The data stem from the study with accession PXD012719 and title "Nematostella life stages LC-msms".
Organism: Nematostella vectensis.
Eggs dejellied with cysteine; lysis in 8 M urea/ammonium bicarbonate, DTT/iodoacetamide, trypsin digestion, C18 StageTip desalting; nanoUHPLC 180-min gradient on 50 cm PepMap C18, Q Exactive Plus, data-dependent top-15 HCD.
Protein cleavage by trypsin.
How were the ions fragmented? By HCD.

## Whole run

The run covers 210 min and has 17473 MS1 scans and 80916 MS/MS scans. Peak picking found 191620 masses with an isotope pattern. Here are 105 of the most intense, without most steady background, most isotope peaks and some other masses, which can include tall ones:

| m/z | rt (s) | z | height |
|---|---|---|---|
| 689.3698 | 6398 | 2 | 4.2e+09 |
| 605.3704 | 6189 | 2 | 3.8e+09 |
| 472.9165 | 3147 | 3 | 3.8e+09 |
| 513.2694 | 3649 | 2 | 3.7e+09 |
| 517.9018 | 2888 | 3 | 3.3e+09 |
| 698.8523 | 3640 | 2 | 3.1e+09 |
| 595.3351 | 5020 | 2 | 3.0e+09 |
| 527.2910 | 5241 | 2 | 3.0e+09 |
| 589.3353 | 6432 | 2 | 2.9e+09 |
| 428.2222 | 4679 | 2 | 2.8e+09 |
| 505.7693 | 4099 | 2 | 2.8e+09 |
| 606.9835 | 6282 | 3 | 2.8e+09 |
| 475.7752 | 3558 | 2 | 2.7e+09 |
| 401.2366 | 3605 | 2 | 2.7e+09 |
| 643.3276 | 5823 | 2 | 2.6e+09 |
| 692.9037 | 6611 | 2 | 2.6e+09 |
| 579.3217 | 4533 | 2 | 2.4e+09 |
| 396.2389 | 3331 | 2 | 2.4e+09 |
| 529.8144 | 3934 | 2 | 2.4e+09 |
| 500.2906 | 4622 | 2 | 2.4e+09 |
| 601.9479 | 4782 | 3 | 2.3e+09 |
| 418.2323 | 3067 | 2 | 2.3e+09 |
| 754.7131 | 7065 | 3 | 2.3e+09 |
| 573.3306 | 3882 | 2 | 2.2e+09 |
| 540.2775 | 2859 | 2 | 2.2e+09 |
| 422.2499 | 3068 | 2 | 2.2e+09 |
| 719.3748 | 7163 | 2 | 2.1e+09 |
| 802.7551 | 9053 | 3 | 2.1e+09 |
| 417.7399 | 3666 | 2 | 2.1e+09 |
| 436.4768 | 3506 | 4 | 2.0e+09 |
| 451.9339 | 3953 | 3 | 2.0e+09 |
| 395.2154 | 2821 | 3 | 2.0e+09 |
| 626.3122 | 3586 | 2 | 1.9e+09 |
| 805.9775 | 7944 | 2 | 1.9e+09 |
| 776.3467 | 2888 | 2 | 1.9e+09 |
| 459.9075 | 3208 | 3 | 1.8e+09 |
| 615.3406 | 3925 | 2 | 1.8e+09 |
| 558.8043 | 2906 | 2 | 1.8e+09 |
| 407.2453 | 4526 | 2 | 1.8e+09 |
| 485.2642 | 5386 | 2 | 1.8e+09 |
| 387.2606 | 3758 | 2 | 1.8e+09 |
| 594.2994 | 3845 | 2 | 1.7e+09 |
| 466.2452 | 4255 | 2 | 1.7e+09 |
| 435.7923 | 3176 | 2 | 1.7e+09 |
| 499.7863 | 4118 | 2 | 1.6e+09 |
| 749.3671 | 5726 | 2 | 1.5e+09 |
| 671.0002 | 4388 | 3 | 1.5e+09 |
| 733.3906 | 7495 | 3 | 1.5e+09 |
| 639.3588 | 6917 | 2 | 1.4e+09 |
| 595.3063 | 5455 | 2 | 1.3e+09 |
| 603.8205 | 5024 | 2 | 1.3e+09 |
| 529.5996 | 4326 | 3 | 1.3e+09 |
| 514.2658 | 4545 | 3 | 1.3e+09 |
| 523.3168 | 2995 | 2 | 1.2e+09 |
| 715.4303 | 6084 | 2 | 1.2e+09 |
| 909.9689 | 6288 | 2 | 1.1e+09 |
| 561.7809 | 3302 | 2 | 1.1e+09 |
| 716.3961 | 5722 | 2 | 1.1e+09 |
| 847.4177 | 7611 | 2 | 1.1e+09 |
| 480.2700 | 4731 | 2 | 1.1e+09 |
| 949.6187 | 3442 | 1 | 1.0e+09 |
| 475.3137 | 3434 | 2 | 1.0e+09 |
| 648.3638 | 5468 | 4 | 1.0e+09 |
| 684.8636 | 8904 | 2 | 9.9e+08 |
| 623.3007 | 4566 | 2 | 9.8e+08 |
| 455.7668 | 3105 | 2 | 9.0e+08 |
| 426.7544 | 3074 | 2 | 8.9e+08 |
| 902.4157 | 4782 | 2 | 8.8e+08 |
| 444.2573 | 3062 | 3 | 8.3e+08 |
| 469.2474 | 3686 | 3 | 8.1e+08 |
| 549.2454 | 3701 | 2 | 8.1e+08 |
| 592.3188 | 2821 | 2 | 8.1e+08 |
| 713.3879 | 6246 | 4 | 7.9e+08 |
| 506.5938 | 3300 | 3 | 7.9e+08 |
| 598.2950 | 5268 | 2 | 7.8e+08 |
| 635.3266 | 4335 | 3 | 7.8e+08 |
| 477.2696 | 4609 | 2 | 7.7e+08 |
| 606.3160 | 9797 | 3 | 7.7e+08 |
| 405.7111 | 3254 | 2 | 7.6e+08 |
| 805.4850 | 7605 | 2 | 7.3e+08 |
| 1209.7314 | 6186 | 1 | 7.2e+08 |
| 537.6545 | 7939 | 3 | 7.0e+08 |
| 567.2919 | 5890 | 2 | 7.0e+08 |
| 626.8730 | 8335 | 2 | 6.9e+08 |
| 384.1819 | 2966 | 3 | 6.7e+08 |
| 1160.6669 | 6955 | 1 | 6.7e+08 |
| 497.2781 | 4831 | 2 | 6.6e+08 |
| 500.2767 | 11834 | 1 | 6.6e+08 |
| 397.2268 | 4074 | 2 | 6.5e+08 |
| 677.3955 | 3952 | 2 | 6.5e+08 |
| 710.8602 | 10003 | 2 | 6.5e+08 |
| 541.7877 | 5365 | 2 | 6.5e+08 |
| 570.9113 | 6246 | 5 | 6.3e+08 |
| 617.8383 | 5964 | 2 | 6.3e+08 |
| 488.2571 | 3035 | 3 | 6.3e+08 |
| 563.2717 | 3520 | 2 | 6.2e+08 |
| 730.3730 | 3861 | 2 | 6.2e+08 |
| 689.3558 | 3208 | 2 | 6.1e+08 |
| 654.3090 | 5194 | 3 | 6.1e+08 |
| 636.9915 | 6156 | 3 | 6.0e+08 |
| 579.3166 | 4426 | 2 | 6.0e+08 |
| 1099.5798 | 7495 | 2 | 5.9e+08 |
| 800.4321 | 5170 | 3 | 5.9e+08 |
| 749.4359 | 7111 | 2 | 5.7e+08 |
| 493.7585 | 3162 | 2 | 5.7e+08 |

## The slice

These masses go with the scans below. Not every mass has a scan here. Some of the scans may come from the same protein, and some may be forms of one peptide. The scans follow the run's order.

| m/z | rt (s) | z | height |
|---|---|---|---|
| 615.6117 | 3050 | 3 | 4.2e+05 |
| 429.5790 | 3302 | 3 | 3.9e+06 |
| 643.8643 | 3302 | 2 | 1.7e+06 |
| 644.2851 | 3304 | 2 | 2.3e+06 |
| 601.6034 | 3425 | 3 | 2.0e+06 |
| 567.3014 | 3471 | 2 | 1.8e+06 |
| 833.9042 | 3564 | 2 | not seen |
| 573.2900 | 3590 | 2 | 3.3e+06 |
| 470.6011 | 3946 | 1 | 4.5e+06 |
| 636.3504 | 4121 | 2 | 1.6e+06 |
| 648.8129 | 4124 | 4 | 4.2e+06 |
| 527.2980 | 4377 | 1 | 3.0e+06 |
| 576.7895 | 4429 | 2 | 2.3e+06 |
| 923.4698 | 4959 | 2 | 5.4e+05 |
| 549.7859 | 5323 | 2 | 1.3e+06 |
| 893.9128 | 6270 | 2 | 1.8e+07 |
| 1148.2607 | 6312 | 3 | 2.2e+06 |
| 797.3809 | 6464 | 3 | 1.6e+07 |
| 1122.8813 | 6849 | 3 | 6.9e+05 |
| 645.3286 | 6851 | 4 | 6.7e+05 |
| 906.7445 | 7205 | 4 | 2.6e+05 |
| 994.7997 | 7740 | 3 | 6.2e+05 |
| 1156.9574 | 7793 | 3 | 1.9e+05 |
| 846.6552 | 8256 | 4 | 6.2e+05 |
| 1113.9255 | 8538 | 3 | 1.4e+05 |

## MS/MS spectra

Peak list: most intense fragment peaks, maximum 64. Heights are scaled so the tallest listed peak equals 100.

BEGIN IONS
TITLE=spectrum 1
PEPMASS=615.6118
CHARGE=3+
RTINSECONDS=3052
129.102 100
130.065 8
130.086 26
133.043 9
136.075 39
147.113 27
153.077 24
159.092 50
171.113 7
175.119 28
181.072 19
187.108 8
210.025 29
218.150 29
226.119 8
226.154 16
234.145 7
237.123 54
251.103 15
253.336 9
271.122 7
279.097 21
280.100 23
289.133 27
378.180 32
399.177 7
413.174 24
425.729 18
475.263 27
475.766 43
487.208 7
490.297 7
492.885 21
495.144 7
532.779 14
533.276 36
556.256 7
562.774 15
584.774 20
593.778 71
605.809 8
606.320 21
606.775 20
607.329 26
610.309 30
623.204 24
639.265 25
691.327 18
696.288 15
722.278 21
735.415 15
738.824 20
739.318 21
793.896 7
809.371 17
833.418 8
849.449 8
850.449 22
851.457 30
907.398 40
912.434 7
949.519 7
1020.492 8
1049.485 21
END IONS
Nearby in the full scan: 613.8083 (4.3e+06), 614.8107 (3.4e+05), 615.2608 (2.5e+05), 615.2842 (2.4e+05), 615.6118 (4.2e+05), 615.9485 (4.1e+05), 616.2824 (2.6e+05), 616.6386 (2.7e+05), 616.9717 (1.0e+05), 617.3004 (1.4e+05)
Call: SNHYHWLSETGQEEK - 90%
From: Intraflagellar transport protein 172 homolog (NEMVEDRAFT_v1g169781, A7SES7)
Interpreted peaks: y1-H2O = 129.102, Imm-W = 159.092, y8 = 907.398, Imm-Y = 136.075, y1 = 147.113, y1-NH3 = 130.086, b5 = 639.265, b6(2+) = 413.174, y6 = 691.327, y9 = 1020.492

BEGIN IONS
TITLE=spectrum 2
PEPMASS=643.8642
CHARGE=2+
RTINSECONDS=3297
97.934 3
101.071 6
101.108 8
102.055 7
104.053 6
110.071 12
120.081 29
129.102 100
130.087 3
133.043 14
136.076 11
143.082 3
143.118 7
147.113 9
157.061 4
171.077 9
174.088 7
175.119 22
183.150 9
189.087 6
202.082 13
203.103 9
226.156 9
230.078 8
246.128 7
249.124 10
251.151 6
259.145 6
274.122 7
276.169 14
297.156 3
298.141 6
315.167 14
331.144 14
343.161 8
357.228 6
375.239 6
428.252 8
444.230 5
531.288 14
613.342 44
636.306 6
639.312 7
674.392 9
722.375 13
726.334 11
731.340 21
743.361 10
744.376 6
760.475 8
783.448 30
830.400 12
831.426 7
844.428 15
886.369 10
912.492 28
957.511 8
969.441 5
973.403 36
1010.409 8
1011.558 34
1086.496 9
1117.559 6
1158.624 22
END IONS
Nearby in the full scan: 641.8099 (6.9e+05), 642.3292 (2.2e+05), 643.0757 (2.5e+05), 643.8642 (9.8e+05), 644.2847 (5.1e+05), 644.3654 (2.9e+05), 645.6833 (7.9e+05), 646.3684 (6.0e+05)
Call: KFVEGLPQNVR - 99%
From: Large ribosomal subunit protein bL12m (NEMVEDRAFT_v1g123898, A7SMP9)
Interpreted peaks: y5 = 613.342, y9 = 1011.558, y7 = 783.448, Imm-F = 120.081, y8 = 912.492, y10 = 1158.624, y1 = 175.119, b2 = 276.169, b6 = 674.392, a1 = 101.108, Imm-E = 102.055, b3-H2O = 357.228, b2-NH3 = 259.145, b3 = 375.239, Imm-Q = 101.071
Likely interfering peptide: NSLSC(cam)SFSETR, charge 2, m/z 644.29; its peaks: b2 = 202.082, b3 = 315.167, y5 = 639.312, y7 = 886.369, y8 = 973.403

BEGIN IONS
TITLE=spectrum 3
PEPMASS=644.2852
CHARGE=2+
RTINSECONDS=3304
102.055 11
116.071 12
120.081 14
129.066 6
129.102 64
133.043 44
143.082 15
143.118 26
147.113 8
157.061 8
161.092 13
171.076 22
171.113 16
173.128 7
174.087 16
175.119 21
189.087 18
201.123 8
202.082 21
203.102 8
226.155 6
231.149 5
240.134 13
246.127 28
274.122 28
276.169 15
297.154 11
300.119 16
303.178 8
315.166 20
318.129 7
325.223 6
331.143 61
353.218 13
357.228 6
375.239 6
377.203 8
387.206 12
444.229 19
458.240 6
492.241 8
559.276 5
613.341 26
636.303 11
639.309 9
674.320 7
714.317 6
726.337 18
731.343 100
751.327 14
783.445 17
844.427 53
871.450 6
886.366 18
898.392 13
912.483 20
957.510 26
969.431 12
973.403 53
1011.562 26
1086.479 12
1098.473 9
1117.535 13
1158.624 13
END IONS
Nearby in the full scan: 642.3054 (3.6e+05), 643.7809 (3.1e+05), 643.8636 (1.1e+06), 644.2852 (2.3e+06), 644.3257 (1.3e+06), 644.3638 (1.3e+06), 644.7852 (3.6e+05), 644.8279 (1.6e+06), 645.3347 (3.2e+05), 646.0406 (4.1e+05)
Call: NSLSC(cam)SFSETR - 99%
From: SUMO-activating enzyme subunit 1 (NEMVEDRAFT_v1g80438, A7RG90)
Interpreted peaks: y8 = 973.403, Imm-C(cam) = 133.043, b2 = 202.082, y1 = 175.119, b3 = 315.166, y6 = 726.337, y7 = 886.366, a2 = 174.087, SET-H2O internal = 300.119, y2 = 276.169, Imm-F = 120.081, y9 = 1086.479, Imm-E = 102.055, b3-H2O = 297.154, y5 = 639.309, y4 = 492.241, SET internal = 318.129
Likely interfering peptide: AVC(cam)LIGNQEQR, charge 2, m/z 644.33; its peaks: b2 = 171.113, y2 = 303.178, b3 = 331.143, b4 = 444.229, y5 = 674.320, y6 = 731.343, y7 = 844.427, y8 = 957.510, y9 = 1117.535

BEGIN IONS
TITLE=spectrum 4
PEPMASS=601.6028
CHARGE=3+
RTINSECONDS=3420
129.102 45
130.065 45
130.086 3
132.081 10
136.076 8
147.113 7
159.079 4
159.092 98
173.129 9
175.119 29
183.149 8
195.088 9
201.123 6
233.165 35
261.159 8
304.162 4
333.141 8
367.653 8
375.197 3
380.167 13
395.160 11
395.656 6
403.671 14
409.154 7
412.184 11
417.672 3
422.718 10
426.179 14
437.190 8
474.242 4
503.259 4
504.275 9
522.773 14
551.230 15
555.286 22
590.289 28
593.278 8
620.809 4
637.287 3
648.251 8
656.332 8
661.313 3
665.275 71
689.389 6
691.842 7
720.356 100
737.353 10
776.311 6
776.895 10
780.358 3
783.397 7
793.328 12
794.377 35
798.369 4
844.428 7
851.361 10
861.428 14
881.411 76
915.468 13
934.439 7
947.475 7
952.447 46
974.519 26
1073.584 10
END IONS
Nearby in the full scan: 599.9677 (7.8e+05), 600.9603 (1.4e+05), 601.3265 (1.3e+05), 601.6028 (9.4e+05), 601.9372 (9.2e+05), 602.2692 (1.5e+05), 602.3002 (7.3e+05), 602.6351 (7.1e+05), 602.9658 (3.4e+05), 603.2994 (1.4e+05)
Call: HGGGAGNNWASGFSQAER - 99%
From: Tubulin gamma chain (NEMVEDRAFT_v1g173802, A7SSE3)
Interpreted peaks: Imm-W = 159.092, y8 = 881.411, b8 = 665.275, y9 = 952.447, y7 = 794.377, y1 = 175.119, y5 = 590.289, b7 = 551.230, b9(2+) = 426.179, b5 = 380.167, y6 = 737.353, b9 = 851.361, b2 = 195.088, b8(2+) = 333.141, b6 = 437.190, b8-NH3 = 648.251, y9-H2O = 934.439, y2 = 304.162, y4 = 503.259, y3 = 375.197, b9-NH3(2+) = 417.672

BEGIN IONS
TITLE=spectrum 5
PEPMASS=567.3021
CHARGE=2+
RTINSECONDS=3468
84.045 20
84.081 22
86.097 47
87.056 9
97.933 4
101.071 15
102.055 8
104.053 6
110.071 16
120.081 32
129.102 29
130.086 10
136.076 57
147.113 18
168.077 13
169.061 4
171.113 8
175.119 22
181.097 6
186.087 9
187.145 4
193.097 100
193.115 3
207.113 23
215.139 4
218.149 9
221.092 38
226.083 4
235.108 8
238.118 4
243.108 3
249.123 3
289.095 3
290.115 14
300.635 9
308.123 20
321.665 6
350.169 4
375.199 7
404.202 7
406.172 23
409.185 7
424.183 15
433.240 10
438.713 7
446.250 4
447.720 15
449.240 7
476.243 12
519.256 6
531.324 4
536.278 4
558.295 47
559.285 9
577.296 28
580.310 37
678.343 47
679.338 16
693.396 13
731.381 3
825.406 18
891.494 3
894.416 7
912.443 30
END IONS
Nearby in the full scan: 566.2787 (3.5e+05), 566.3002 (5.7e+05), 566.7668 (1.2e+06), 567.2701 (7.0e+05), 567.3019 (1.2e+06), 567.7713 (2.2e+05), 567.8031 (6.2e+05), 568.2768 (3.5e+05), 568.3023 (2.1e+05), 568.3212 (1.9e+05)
Call: QGGPTIFSQAK - 99%
From: CobW/HypB/UreG nucleotide-binding domain-containing protein (NEMVEDRAFT_v1g110033, A7S9M1)
Interpreted peaks: Imm-L/I = 86.097, precursor-H2O(2+) = 558.295, y5 = 580.310, Imm-F = 120.081, y1-H2O = 129.102, Imm-K-NH3 = 84.081, Imm-Q-NH3 = 84.045, y1 = 147.113, a1 = 101.071, b5-NH3 = 424.183, y6 = 693.396, b2-H2O = 168.077, y1-NH3 = 130.086, y4 = 433.240, y2 = 218.149, b2 = 186.087, TIFS internal = 449.240, b6-H2O = 536.278, b3-NH3 = 226.083, y8(2+) = 446.250, b2-NH3 = 169.061, y8 = 891.494, b3 = 243.108

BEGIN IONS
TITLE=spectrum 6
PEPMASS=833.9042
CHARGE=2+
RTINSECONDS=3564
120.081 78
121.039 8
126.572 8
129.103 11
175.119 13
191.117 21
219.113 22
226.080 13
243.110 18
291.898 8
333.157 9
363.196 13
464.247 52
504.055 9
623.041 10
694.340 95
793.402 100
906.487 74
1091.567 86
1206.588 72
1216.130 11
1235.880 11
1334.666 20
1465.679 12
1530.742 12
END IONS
Call: FANQDGQIVTETTSR - 99%
From: Protein kinase domain-containing protein (NEMVEDRAFT_v1g82599, A7RIM4)
Interpreted peaks: y7 = 793.402, y6 = 694.340, y10 = 1091.567, Imm-F = 120.081, y8 = 906.487, y11 = 1206.588, y4 = 464.247, b2 = 219.113, a2 = 191.117, y12 = 1334.666, NQ internal = 243.110, y3 = 363.196, y1 = 175.119, b3 = 333.157

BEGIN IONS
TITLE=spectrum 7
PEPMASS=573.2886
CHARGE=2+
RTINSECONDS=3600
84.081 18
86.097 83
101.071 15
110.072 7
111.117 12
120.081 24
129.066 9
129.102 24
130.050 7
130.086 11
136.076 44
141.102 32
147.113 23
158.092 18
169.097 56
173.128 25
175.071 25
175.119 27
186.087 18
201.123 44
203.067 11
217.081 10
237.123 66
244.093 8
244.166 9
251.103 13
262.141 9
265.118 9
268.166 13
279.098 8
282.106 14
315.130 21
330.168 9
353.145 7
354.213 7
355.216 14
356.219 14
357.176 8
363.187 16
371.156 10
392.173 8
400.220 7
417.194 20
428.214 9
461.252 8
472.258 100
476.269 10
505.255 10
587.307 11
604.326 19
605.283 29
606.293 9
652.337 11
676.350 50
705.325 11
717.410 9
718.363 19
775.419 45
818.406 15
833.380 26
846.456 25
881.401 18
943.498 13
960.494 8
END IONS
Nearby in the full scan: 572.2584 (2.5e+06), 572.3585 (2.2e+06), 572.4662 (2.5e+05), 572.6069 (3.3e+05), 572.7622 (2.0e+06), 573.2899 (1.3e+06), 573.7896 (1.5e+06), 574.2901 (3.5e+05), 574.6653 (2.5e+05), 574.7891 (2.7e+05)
Call: DSPAVAEITDK - 99%
From: Uncharacterized protein (NEMVEDRAFT_v1g237917, A7RFR8)
Interpreted peaks: y9(2+) = 472.258, Imm-L/I = 86.097, y6 = 676.350, y7 = 775.419, a2 = 175.071, y8 = 846.456, y1-H2O = 129.102, y1 = 147.113, Imm-K-NH3 = 84.081, y3 = 363.187, b3-H2O = 282.106, PAV internal = 268.166, y5-H2O = 587.307, b2 = 203.067, y1-NH3 = 130.086, y4 = 476.269, b4 = 371.156, y6-NH3(2+) = 330.168, y2 = 262.141, b4-H2O = 353.145

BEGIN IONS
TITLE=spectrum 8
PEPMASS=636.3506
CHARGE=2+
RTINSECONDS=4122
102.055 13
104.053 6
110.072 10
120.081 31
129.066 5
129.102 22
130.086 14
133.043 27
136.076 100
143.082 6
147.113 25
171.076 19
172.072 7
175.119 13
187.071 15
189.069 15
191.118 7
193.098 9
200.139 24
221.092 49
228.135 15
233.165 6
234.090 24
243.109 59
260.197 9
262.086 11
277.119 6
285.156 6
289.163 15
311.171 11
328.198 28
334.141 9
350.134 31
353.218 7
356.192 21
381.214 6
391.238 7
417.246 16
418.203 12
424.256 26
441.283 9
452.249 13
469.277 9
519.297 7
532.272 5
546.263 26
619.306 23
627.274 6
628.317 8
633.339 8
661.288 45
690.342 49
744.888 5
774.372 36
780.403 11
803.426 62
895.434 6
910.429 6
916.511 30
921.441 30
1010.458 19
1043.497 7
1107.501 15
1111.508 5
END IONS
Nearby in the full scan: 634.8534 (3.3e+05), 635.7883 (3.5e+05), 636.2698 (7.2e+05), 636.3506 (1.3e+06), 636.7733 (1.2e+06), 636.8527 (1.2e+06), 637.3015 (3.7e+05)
Call: AGNLLLASDGNVK - 99%
From: Protein kinase domain-containing protein (NEMVEDRAFT_v1g82599, A7RIM4)
Interpreted peaks: y8 = 803.426, b3 = 243.109, y7 = 690.342, y9 = 916.511, a4 = 328.198, y1 = 147.113, y6 = 619.306, y1-H2O = 129.102, b4 = 356.192, y4 = 417.246, y1-NH3 = 130.086, b5-NH3 = 452.249, b5 = 469.277, a5 = 441.283, GNL internal = 285.156, y5 = 532.272, b2 = 129.066

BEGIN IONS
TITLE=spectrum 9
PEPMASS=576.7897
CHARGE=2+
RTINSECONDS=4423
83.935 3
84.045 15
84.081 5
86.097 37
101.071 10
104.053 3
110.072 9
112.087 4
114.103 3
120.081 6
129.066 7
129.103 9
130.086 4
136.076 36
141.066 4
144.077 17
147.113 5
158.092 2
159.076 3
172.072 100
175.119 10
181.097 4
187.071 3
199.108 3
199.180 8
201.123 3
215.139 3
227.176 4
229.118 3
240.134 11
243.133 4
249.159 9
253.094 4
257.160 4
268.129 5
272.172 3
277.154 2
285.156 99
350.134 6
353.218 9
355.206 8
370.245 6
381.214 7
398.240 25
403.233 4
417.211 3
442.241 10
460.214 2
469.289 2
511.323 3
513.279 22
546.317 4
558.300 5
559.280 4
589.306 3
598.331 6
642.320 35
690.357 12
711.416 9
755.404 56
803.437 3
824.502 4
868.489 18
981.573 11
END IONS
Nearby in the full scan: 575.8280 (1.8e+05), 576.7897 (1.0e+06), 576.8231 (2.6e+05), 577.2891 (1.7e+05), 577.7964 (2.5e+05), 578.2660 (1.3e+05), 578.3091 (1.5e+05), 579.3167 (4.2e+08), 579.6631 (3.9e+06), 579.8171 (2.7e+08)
Call: ADYITWGAQK - 99%
From: Tubulin gamma chain (NEMVEDRAFT_v1g173802, A7SSE3)
Interpreted peaks: Imm-L/I = 86.097, Imm-Y = 136.076, Imm-Q-NH3 = 84.045, y6 = 690.357, Imm-Q = 101.071, y1-H2O = 129.103, b3 = 350.134, Imm-K-NH3 = 84.081, y1 = 147.113, y2-H2O = 257.160, y4 = 403.233, y1-NH3 = 130.086, y7 = 803.437, b2 = 187.071, y5 = 589.306, a2 = 159.076

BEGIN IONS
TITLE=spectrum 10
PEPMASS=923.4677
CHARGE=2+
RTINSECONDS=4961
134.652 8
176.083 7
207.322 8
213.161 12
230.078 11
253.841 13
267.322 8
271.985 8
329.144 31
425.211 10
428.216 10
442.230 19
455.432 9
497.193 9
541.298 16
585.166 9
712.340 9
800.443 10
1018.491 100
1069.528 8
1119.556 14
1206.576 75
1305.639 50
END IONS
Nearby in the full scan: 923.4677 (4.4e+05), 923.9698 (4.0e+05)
Call: IVNDVVSTPGLGGPDSYR - 90%
From: Intraflagellar transport protein 172 homolog (NEMVEDRAFT_v1g169781, A7SES7)
Interpreted peaks: y10 = 1018.491, y12 = 1206.576, y13 = 1305.639, VND internal = 329.144, b4 = 442.230, b5 = 541.298, y11 = 1119.556, b2 = 213.161, ND internal = 230.078, y3 = 425.211, VNDV internal = 428.216

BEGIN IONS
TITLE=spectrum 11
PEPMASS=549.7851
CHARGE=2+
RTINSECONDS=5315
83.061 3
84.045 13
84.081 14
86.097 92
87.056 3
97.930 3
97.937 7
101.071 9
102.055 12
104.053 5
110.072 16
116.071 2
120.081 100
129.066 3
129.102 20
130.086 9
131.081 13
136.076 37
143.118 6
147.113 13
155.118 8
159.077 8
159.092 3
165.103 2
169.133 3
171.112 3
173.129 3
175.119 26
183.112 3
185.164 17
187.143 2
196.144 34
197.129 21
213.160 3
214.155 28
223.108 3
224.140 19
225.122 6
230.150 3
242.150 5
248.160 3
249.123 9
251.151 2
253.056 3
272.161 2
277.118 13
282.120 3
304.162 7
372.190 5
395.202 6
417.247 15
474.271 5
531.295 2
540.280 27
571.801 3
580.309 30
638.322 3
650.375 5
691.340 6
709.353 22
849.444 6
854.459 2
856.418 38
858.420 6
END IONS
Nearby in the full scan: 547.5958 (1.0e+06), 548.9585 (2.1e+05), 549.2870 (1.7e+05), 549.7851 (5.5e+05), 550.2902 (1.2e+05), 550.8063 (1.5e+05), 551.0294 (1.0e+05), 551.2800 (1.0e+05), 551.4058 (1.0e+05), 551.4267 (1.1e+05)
Call: QLFEYLER via the M+1 peak - 99%
From: Eukaryotic translation initiation factor 3 subunit E (v1g163572, A7RWP6)
Interpreted peaks: Imm-F = 120.081, Imm-L/I = 86.097, y6 = 856.418, Imm-Y = 136.076, y4 = 580.309, a2 = 214.155, precursor-H2O(2+) = 540.280, y1 = 175.119, y5 = 709.353, b2-H2O = 224.140, y3 = 417.247, Imm-E-H2O = 84.045, FE internal = 277.118, Imm-E = 102.055, a1 = 101.071, FE-CO internal = 249.123, y2 = 304.162, y5-H2O = 691.340, b2-NH3 = 225.122, b2 = 242.150, b3-NH3 = 372.190

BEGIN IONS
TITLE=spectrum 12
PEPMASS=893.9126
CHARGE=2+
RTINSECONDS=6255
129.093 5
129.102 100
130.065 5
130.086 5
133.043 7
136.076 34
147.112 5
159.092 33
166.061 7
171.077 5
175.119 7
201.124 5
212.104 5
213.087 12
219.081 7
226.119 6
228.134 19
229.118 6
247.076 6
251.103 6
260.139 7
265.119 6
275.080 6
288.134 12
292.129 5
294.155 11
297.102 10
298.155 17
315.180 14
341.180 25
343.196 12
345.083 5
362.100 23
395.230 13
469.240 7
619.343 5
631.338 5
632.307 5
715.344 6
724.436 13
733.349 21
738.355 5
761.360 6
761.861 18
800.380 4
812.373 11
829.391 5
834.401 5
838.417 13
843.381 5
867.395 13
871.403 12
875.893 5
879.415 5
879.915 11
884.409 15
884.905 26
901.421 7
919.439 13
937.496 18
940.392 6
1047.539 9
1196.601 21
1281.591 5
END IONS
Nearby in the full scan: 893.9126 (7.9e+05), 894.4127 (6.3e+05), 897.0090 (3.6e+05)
Call: DSC(cam)NIC(cam)VVTNDIFTK via the M+1 peak - 90%
From: CobW/HypB/UreG nucleotide-binding domain-containing protein (NEMVEDRAFT_v1g110033, A7S9M1)
Interpreted peaks: y1-H2O = 129.102, precursor-NH3(2+) = 884.905, y10 = 1196.601, y8 = 937.496, precursor-H2O(2+) = 884.409, y3 = 395.230, y7 = 838.417, Imm-C(cam) = 133.043, y1 = 147.112, b3-H2O = 345.083, y1-NH3 = 130.086

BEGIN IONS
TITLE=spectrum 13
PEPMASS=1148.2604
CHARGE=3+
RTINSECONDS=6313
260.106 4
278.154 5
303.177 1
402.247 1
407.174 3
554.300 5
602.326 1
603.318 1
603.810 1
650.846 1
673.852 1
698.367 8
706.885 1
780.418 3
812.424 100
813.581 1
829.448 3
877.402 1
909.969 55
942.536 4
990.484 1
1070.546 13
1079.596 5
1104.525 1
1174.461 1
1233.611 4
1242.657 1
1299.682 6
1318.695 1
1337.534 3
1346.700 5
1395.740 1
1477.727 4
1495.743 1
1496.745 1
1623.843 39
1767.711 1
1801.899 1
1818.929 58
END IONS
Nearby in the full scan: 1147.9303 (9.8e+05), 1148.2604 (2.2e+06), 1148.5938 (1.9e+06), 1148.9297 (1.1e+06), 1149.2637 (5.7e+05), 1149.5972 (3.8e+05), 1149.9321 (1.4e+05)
Call: unknown

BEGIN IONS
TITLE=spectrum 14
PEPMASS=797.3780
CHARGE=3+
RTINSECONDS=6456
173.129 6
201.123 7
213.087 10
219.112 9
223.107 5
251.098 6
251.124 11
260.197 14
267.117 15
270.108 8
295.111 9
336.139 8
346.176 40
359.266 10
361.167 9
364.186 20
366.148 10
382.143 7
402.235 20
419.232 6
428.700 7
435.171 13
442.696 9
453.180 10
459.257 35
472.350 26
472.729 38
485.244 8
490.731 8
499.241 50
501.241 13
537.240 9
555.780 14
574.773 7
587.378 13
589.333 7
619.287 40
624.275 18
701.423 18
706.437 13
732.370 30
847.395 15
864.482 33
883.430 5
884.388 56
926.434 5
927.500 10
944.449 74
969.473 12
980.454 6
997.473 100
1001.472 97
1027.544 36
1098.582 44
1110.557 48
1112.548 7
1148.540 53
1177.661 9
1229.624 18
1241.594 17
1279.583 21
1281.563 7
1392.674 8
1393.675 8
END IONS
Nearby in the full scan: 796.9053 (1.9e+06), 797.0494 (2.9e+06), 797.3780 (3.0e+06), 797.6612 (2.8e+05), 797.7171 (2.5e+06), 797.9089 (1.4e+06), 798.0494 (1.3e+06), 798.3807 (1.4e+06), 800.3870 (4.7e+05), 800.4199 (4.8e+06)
Call: unidentified

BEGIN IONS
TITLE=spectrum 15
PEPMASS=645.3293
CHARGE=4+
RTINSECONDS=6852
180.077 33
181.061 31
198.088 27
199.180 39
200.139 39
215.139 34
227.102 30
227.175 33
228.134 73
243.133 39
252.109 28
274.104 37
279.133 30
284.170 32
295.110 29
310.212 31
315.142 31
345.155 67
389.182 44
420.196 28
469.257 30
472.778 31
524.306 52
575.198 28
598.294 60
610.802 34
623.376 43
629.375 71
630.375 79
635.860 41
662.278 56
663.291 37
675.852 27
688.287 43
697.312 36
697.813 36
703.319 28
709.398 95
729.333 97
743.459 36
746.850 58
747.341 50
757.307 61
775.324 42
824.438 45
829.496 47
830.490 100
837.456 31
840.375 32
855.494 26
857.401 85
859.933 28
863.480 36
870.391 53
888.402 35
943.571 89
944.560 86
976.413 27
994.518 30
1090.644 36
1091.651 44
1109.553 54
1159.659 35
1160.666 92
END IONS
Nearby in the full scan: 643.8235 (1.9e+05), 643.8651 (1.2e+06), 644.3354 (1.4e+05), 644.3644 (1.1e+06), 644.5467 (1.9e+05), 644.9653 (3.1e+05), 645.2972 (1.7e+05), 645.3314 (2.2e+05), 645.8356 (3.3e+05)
Call: NHC(cam)YISILNIIQGEVDPTQVHK - 90%
From: Tubulin gamma chain (NEMVEDRAFT_v1g173802, A7SSE3)
Interpreted peaks: y6 = 709.398, b6-H2O = 757.307, y10 = 1109.553, b7-H2O = 870.391, y7 = 824.438, b5 = 688.287, b6 = 775.324, b7 = 888.402, y11-NH3(2+) = 610.802, y2 = 284.170, y15-NH3(2+) = 837.456, b2 = 252.109, b4 = 575.198, y12(2+) = 675.852

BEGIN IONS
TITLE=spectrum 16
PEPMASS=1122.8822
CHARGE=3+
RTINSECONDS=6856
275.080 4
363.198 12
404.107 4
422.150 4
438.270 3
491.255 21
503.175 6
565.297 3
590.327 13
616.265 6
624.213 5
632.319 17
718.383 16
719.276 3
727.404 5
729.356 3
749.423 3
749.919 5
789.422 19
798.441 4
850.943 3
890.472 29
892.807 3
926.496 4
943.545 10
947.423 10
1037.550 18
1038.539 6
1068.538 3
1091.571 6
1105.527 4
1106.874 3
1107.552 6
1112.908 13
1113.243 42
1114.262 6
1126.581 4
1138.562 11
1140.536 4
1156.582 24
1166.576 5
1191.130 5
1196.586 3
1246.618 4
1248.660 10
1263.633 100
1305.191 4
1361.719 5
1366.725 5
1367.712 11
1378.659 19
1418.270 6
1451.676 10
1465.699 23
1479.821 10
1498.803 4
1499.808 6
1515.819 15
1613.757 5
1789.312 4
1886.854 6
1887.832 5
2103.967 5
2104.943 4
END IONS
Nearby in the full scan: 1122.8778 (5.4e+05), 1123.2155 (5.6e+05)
Call: ELKDLQAQTEPIINC(cam)FSDPEFTAQVQSTR via the M+1 peak - 98%
From: Eukaryotic translation initiation factor 3 subunit E (v1g163572, A7RWP6)
Interpreted peaks: y11 = 1263.633, y8 = 890.472, b10 = 1156.582, y13 = 1465.699, y4 = 491.255, y7 = 789.422, y12 = 1378.659, y9 = 1037.550, y11(2+) = 632.319, y6 = 718.383, y5 = 590.327, y3 = 363.198, b10-H2O = 1138.562, b13 = 1479.821, y16 = 1886.854, y10 = 1166.576, b12 = 1366.725, b6 = 727.404, NC(cam)F internal = 422.150, y19(2+) = 1105.527, b8 = 926.496, y11-NH3 = 1246.618, NC(cam) internal = 275.080, b7 = 798.441, PIIN internal = 438.270

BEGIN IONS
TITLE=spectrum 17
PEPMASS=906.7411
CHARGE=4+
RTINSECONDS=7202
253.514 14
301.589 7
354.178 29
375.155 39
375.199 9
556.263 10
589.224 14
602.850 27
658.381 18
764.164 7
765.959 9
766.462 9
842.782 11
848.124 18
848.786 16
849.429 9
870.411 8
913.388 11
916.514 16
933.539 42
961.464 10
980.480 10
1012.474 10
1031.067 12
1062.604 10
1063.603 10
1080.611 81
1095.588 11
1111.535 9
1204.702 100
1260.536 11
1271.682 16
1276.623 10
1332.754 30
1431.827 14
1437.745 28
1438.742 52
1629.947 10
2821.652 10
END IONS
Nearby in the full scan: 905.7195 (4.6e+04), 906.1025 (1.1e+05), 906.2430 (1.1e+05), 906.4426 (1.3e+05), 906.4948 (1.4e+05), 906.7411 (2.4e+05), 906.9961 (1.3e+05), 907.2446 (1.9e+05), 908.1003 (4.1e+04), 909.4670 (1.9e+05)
Call: KLIQTYSVFPQQEDISDVVVQPYNSILTLKR via the M+2 peak - 75%; alternatively KLIQTYSVFPQQ(deam)EDISDVVVQPYNSILTLKR via the M+1 peak - 5%; alternatively KLIQTYSVFPQ(deam)QEDISDVVVQPYNSILTLKR via the M+1 peak - 5%
From: Tubulin gamma chain (NEMVEDRAFT_v1g173802, A7SSE3)
Interpreted peaks under the best match: y10 = 1204.702, b9 = 1080.611, b8 = 933.539, y11 = 1332.754, PQQ internal = 354.178, y10(2+) = 602.850, y22(3+) = 848.124, y11-NH3(2+) = 658.381, y22(2+) = 1271.682, y16(2+) = 916.514, y12 = 1431.827, b9-NH3 = 1063.603, y14 = 1629.947, b9-H2O = 1062.604, y13(2+) iso1 = 766.462, y13(2+) = 765.959

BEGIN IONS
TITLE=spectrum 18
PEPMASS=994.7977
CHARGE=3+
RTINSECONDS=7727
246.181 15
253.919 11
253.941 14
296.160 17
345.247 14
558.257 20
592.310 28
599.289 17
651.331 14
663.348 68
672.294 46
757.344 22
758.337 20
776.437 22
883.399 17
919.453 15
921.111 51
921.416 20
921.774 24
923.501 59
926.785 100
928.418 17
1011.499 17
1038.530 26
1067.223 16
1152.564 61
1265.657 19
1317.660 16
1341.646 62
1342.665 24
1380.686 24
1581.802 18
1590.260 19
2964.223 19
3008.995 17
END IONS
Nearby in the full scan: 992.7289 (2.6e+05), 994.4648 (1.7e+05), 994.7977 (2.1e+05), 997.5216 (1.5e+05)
Call: SDPPTFDNPNKWSNDLNDFLASC(cam)VVK via the M+2 peak - 55%; alternatively SDPPTFDN(deam)PNKWSNDLNDFLASC(cam)VVK via the M+1 peak - 15%; alternatively SDPPTFDNPN(deam)KWSNDLNDFLASC(cam)VVK via the M+1 peak - 15%; alternatively SDPPTFDNPNKWSN(deam)DLNDFLASC(cam)VVK via the M+1 peak - 10%
From: Protein kinase domain-containing protein (NEMVEDRAFT_v1g82599, A7RIM4)
Interpreted peaks under the best match: y6 = 663.348, y10 = 1152.564, y8 = 923.501, PPTFDN internal = 672.294, y5 = 592.310, y9 = 1038.530, y12 = 1380.686, y7 = 776.437, PPTFD internal = 558.257, y11 = 1265.657, PPT internal = 296.160, y2 = 246.181, y3 = 345.247

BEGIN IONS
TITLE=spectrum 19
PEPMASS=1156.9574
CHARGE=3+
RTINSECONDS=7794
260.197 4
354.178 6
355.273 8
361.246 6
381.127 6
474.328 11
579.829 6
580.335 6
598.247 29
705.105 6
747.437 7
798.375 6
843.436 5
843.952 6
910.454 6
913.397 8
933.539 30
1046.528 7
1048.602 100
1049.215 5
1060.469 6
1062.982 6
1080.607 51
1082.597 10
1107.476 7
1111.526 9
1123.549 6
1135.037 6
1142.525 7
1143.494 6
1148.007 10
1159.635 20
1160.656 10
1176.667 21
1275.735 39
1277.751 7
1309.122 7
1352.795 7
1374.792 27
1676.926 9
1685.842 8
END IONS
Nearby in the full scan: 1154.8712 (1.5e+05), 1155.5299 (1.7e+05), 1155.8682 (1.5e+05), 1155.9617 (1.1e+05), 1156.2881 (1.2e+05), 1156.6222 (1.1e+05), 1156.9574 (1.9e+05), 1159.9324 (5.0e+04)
Call: KLIQTYSVFPQQEDISDVVVQPYNSILTLK via the M+3 peak - 90%
From: Tubulin gamma chain (NEMVEDRAFT_v1g173802, A7SSE3)
Interpreted peaks: y9 = 1048.602, b9 = 1080.607, y11 = 1275.735, b8 = 933.539, PQQED internal = 598.247, y12 = 1374.792, y10 = 1176.667, b10-H2O = 1159.635, y4 = 474.328, b10-NH3 = 1160.656, b3 = 355.273, b18(2+) = 1046.528, b6 = 747.437, y3 = 361.246, b10-H2O(2+) = 580.335, y10-H2O(2+) = 579.829, PQQ internal = 354.178, y2 = 260.197

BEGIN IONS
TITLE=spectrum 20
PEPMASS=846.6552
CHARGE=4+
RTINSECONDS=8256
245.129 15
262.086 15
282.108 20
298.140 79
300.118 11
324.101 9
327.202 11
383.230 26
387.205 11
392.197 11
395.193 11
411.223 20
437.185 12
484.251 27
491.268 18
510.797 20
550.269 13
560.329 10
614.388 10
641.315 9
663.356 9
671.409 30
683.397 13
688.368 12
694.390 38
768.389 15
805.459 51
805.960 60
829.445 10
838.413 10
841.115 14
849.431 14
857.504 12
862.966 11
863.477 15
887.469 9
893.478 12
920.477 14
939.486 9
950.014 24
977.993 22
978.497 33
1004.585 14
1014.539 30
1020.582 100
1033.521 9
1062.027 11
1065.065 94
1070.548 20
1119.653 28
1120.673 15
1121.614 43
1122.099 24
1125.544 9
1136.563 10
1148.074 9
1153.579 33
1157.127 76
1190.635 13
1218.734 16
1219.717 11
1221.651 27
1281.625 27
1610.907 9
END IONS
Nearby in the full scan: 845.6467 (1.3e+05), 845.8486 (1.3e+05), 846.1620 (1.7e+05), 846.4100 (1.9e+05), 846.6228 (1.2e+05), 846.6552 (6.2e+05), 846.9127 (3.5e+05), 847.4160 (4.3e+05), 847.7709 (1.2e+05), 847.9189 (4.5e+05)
Call: unassigned

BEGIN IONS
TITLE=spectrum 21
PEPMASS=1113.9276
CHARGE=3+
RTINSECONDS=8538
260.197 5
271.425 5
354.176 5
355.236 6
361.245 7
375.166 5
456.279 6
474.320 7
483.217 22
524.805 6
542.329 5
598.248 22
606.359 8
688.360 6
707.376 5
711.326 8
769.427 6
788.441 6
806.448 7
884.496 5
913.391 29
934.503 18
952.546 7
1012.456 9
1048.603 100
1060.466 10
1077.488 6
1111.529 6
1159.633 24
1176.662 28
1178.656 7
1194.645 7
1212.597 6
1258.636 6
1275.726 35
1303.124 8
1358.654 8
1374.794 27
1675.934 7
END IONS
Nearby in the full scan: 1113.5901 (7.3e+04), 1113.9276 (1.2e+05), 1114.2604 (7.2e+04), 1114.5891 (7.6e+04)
Call: LIQTYSVFPQQEDISDVVVQPYNSILTLK via the M+2 peak - 75%; alternatively LIQTYSVFPQ(deam)QEDISDVVVQPYNSILTLK via the M+1 peak - 10%
From: Tubulin gamma chain (NEMVEDRAFT_v1g173802, A7SSE3)
Interpreted peaks under the best match: y9 = 1048.603, y11 = 1275.726, y10 = 1176.662, y12 = 1374.794, b10-H2O = 1159.633, PQQED internal = 598.248, PQQE internal = 483.217, b8-H2O = 934.503, PQQEDI internal = 711.326, y3 = 361.245, y15 = 1675.934, y4 = 474.320, y9(2+) = 524.805, b6-H2O = 688.360, b3 = 355.236, b4 = 456.279, y22-NH3(2+) = 1258.636, PYN internal = 375.166, y2 = 260.197, PQQ internal = 354.176

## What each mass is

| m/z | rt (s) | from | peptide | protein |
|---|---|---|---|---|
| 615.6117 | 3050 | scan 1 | SNHYHWLSETGQEEK | Intraflagellar transport protein 172 homolog (A7SES7) |
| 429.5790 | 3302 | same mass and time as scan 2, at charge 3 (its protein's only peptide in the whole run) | KFVEGLPQNVR | Large ribosomal subunit protein bL12m (A7SMP9) (rests on one peptide) |
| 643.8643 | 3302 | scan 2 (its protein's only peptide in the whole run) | KFVEGLPQNVR | Large ribosomal subunit protein bL12m (A7SMP9) (rests on one peptide) |
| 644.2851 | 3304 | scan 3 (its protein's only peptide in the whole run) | NSLSC(cam)SFSETR | SUMO-activating enzyme subunit 1 (A7RG90) (rests on one peptide) |
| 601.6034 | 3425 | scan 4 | HGGGAGNNWASGFSQAER | Tubulin gamma chain (A7SSE3) |
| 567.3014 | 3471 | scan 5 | QGGPTIFSQAK | CobW/HypB/UreG nucleotide-binding domain-containing protein (A7S9M1) |
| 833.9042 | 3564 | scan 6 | FANQDGQIVTETTSR | Protein kinase domain-containing protein (A7RIM4) |
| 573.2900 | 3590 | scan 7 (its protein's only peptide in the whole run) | DSPAVAEITDK | Uncharacterized protein (A7RFR8) (rests on one peptide) |
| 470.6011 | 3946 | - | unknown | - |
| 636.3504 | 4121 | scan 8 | AGNLLLASDGNVK | Protein kinase domain-containing protein (A7RIM4) |
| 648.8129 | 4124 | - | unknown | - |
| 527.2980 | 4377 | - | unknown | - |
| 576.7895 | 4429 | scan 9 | ADYITWGAQK | Tubulin gamma chain (A7SSE3) |
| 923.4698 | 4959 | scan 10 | IVNDVVSTPGLGGPDSYR | Intraflagellar transport protein 172 homolog (A7SES7) |
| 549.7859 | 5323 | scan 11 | QLFEYLER via the M+1 peak | v1g163572 |
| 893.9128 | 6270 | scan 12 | DSC(cam)NIC(cam)VVTNDIFTK via the M+1 peak | CobW/HypB/UreG nucleotide-binding domain-containing protein (A7S9M1) |
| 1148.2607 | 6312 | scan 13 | unknown | - |
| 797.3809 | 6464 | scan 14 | unknown | - |
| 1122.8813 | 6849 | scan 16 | ELKDLQAQTEPIINC(cam)FSDPEFTAQVQSTR via the M+1 peak | v1g163572 |
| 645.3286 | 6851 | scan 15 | NHC(cam)YISILNIIQGEVDPTQVHK | Tubulin gamma chain (A7SSE3) |
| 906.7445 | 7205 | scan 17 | KLIQTYSVFPQQEDISDVVVQPYNSILTLKR via the M+2 peak (uncertain) | Tubulin gamma chain (A7SSE3) |
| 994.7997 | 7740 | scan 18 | SDPPTFDNPNKWSNDLNDFLASC(cam)VVK via the M+2 peak (uncertain) | Protein kinase domain-containing protein (A7RIM4) |
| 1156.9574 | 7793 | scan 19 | KLIQTYSVFPQQEDISDVVVQPYNSILTLK via the M+3 peak | Tubulin gamma chain (A7SSE3) |
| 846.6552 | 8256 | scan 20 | unknown | - |
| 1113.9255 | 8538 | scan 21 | LIQTYSVFPQQEDISDVVVQPYNSILTLK via the M+2 peak (uncertain) | Tubulin gamma chain (A7SSE3) |

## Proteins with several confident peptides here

- Scans 1 and 10: 2 peptides of Intraflagellar transport protein 172 homolog (NEMVEDRAFT_v1g169781, A7SES7). These scans cover residues 739-753 and 1483-1500 of its 1748 residues.
- Scans 4, 9, 15, 17, 19 and 21: 6 peptides of Tubulin gamma chain (NEMVEDRAFT_v1g173802, A7SSE3). These scans cover residues 96-113, 164-194, 314-335 and 441-450 of its 463 residues.
- Scans 5 and 12: 2 peptides of CobW/HypB/UreG nucleotide-binding domain-containing protein (NEMVEDRAFT_v1g110033, A7S9M1). These scans cover residues 62-76 and 203-213 of its 234 residues.
- Scans 6, 8 and 18: 3 peptides of Protein kinase domain-containing protein (NEMVEDRAFT_v1g82599, A7RIM4). These scans cover residues 146-158, 238-263 and 513-527 of its 924 residues.
- Scans 11 and 16: 2 peptides of Eukaryotic translation initiation factor 3 subunit E (v1g163572, A7RWP6). These scans cover residues 81-109 and 113-120 of its 448 residues.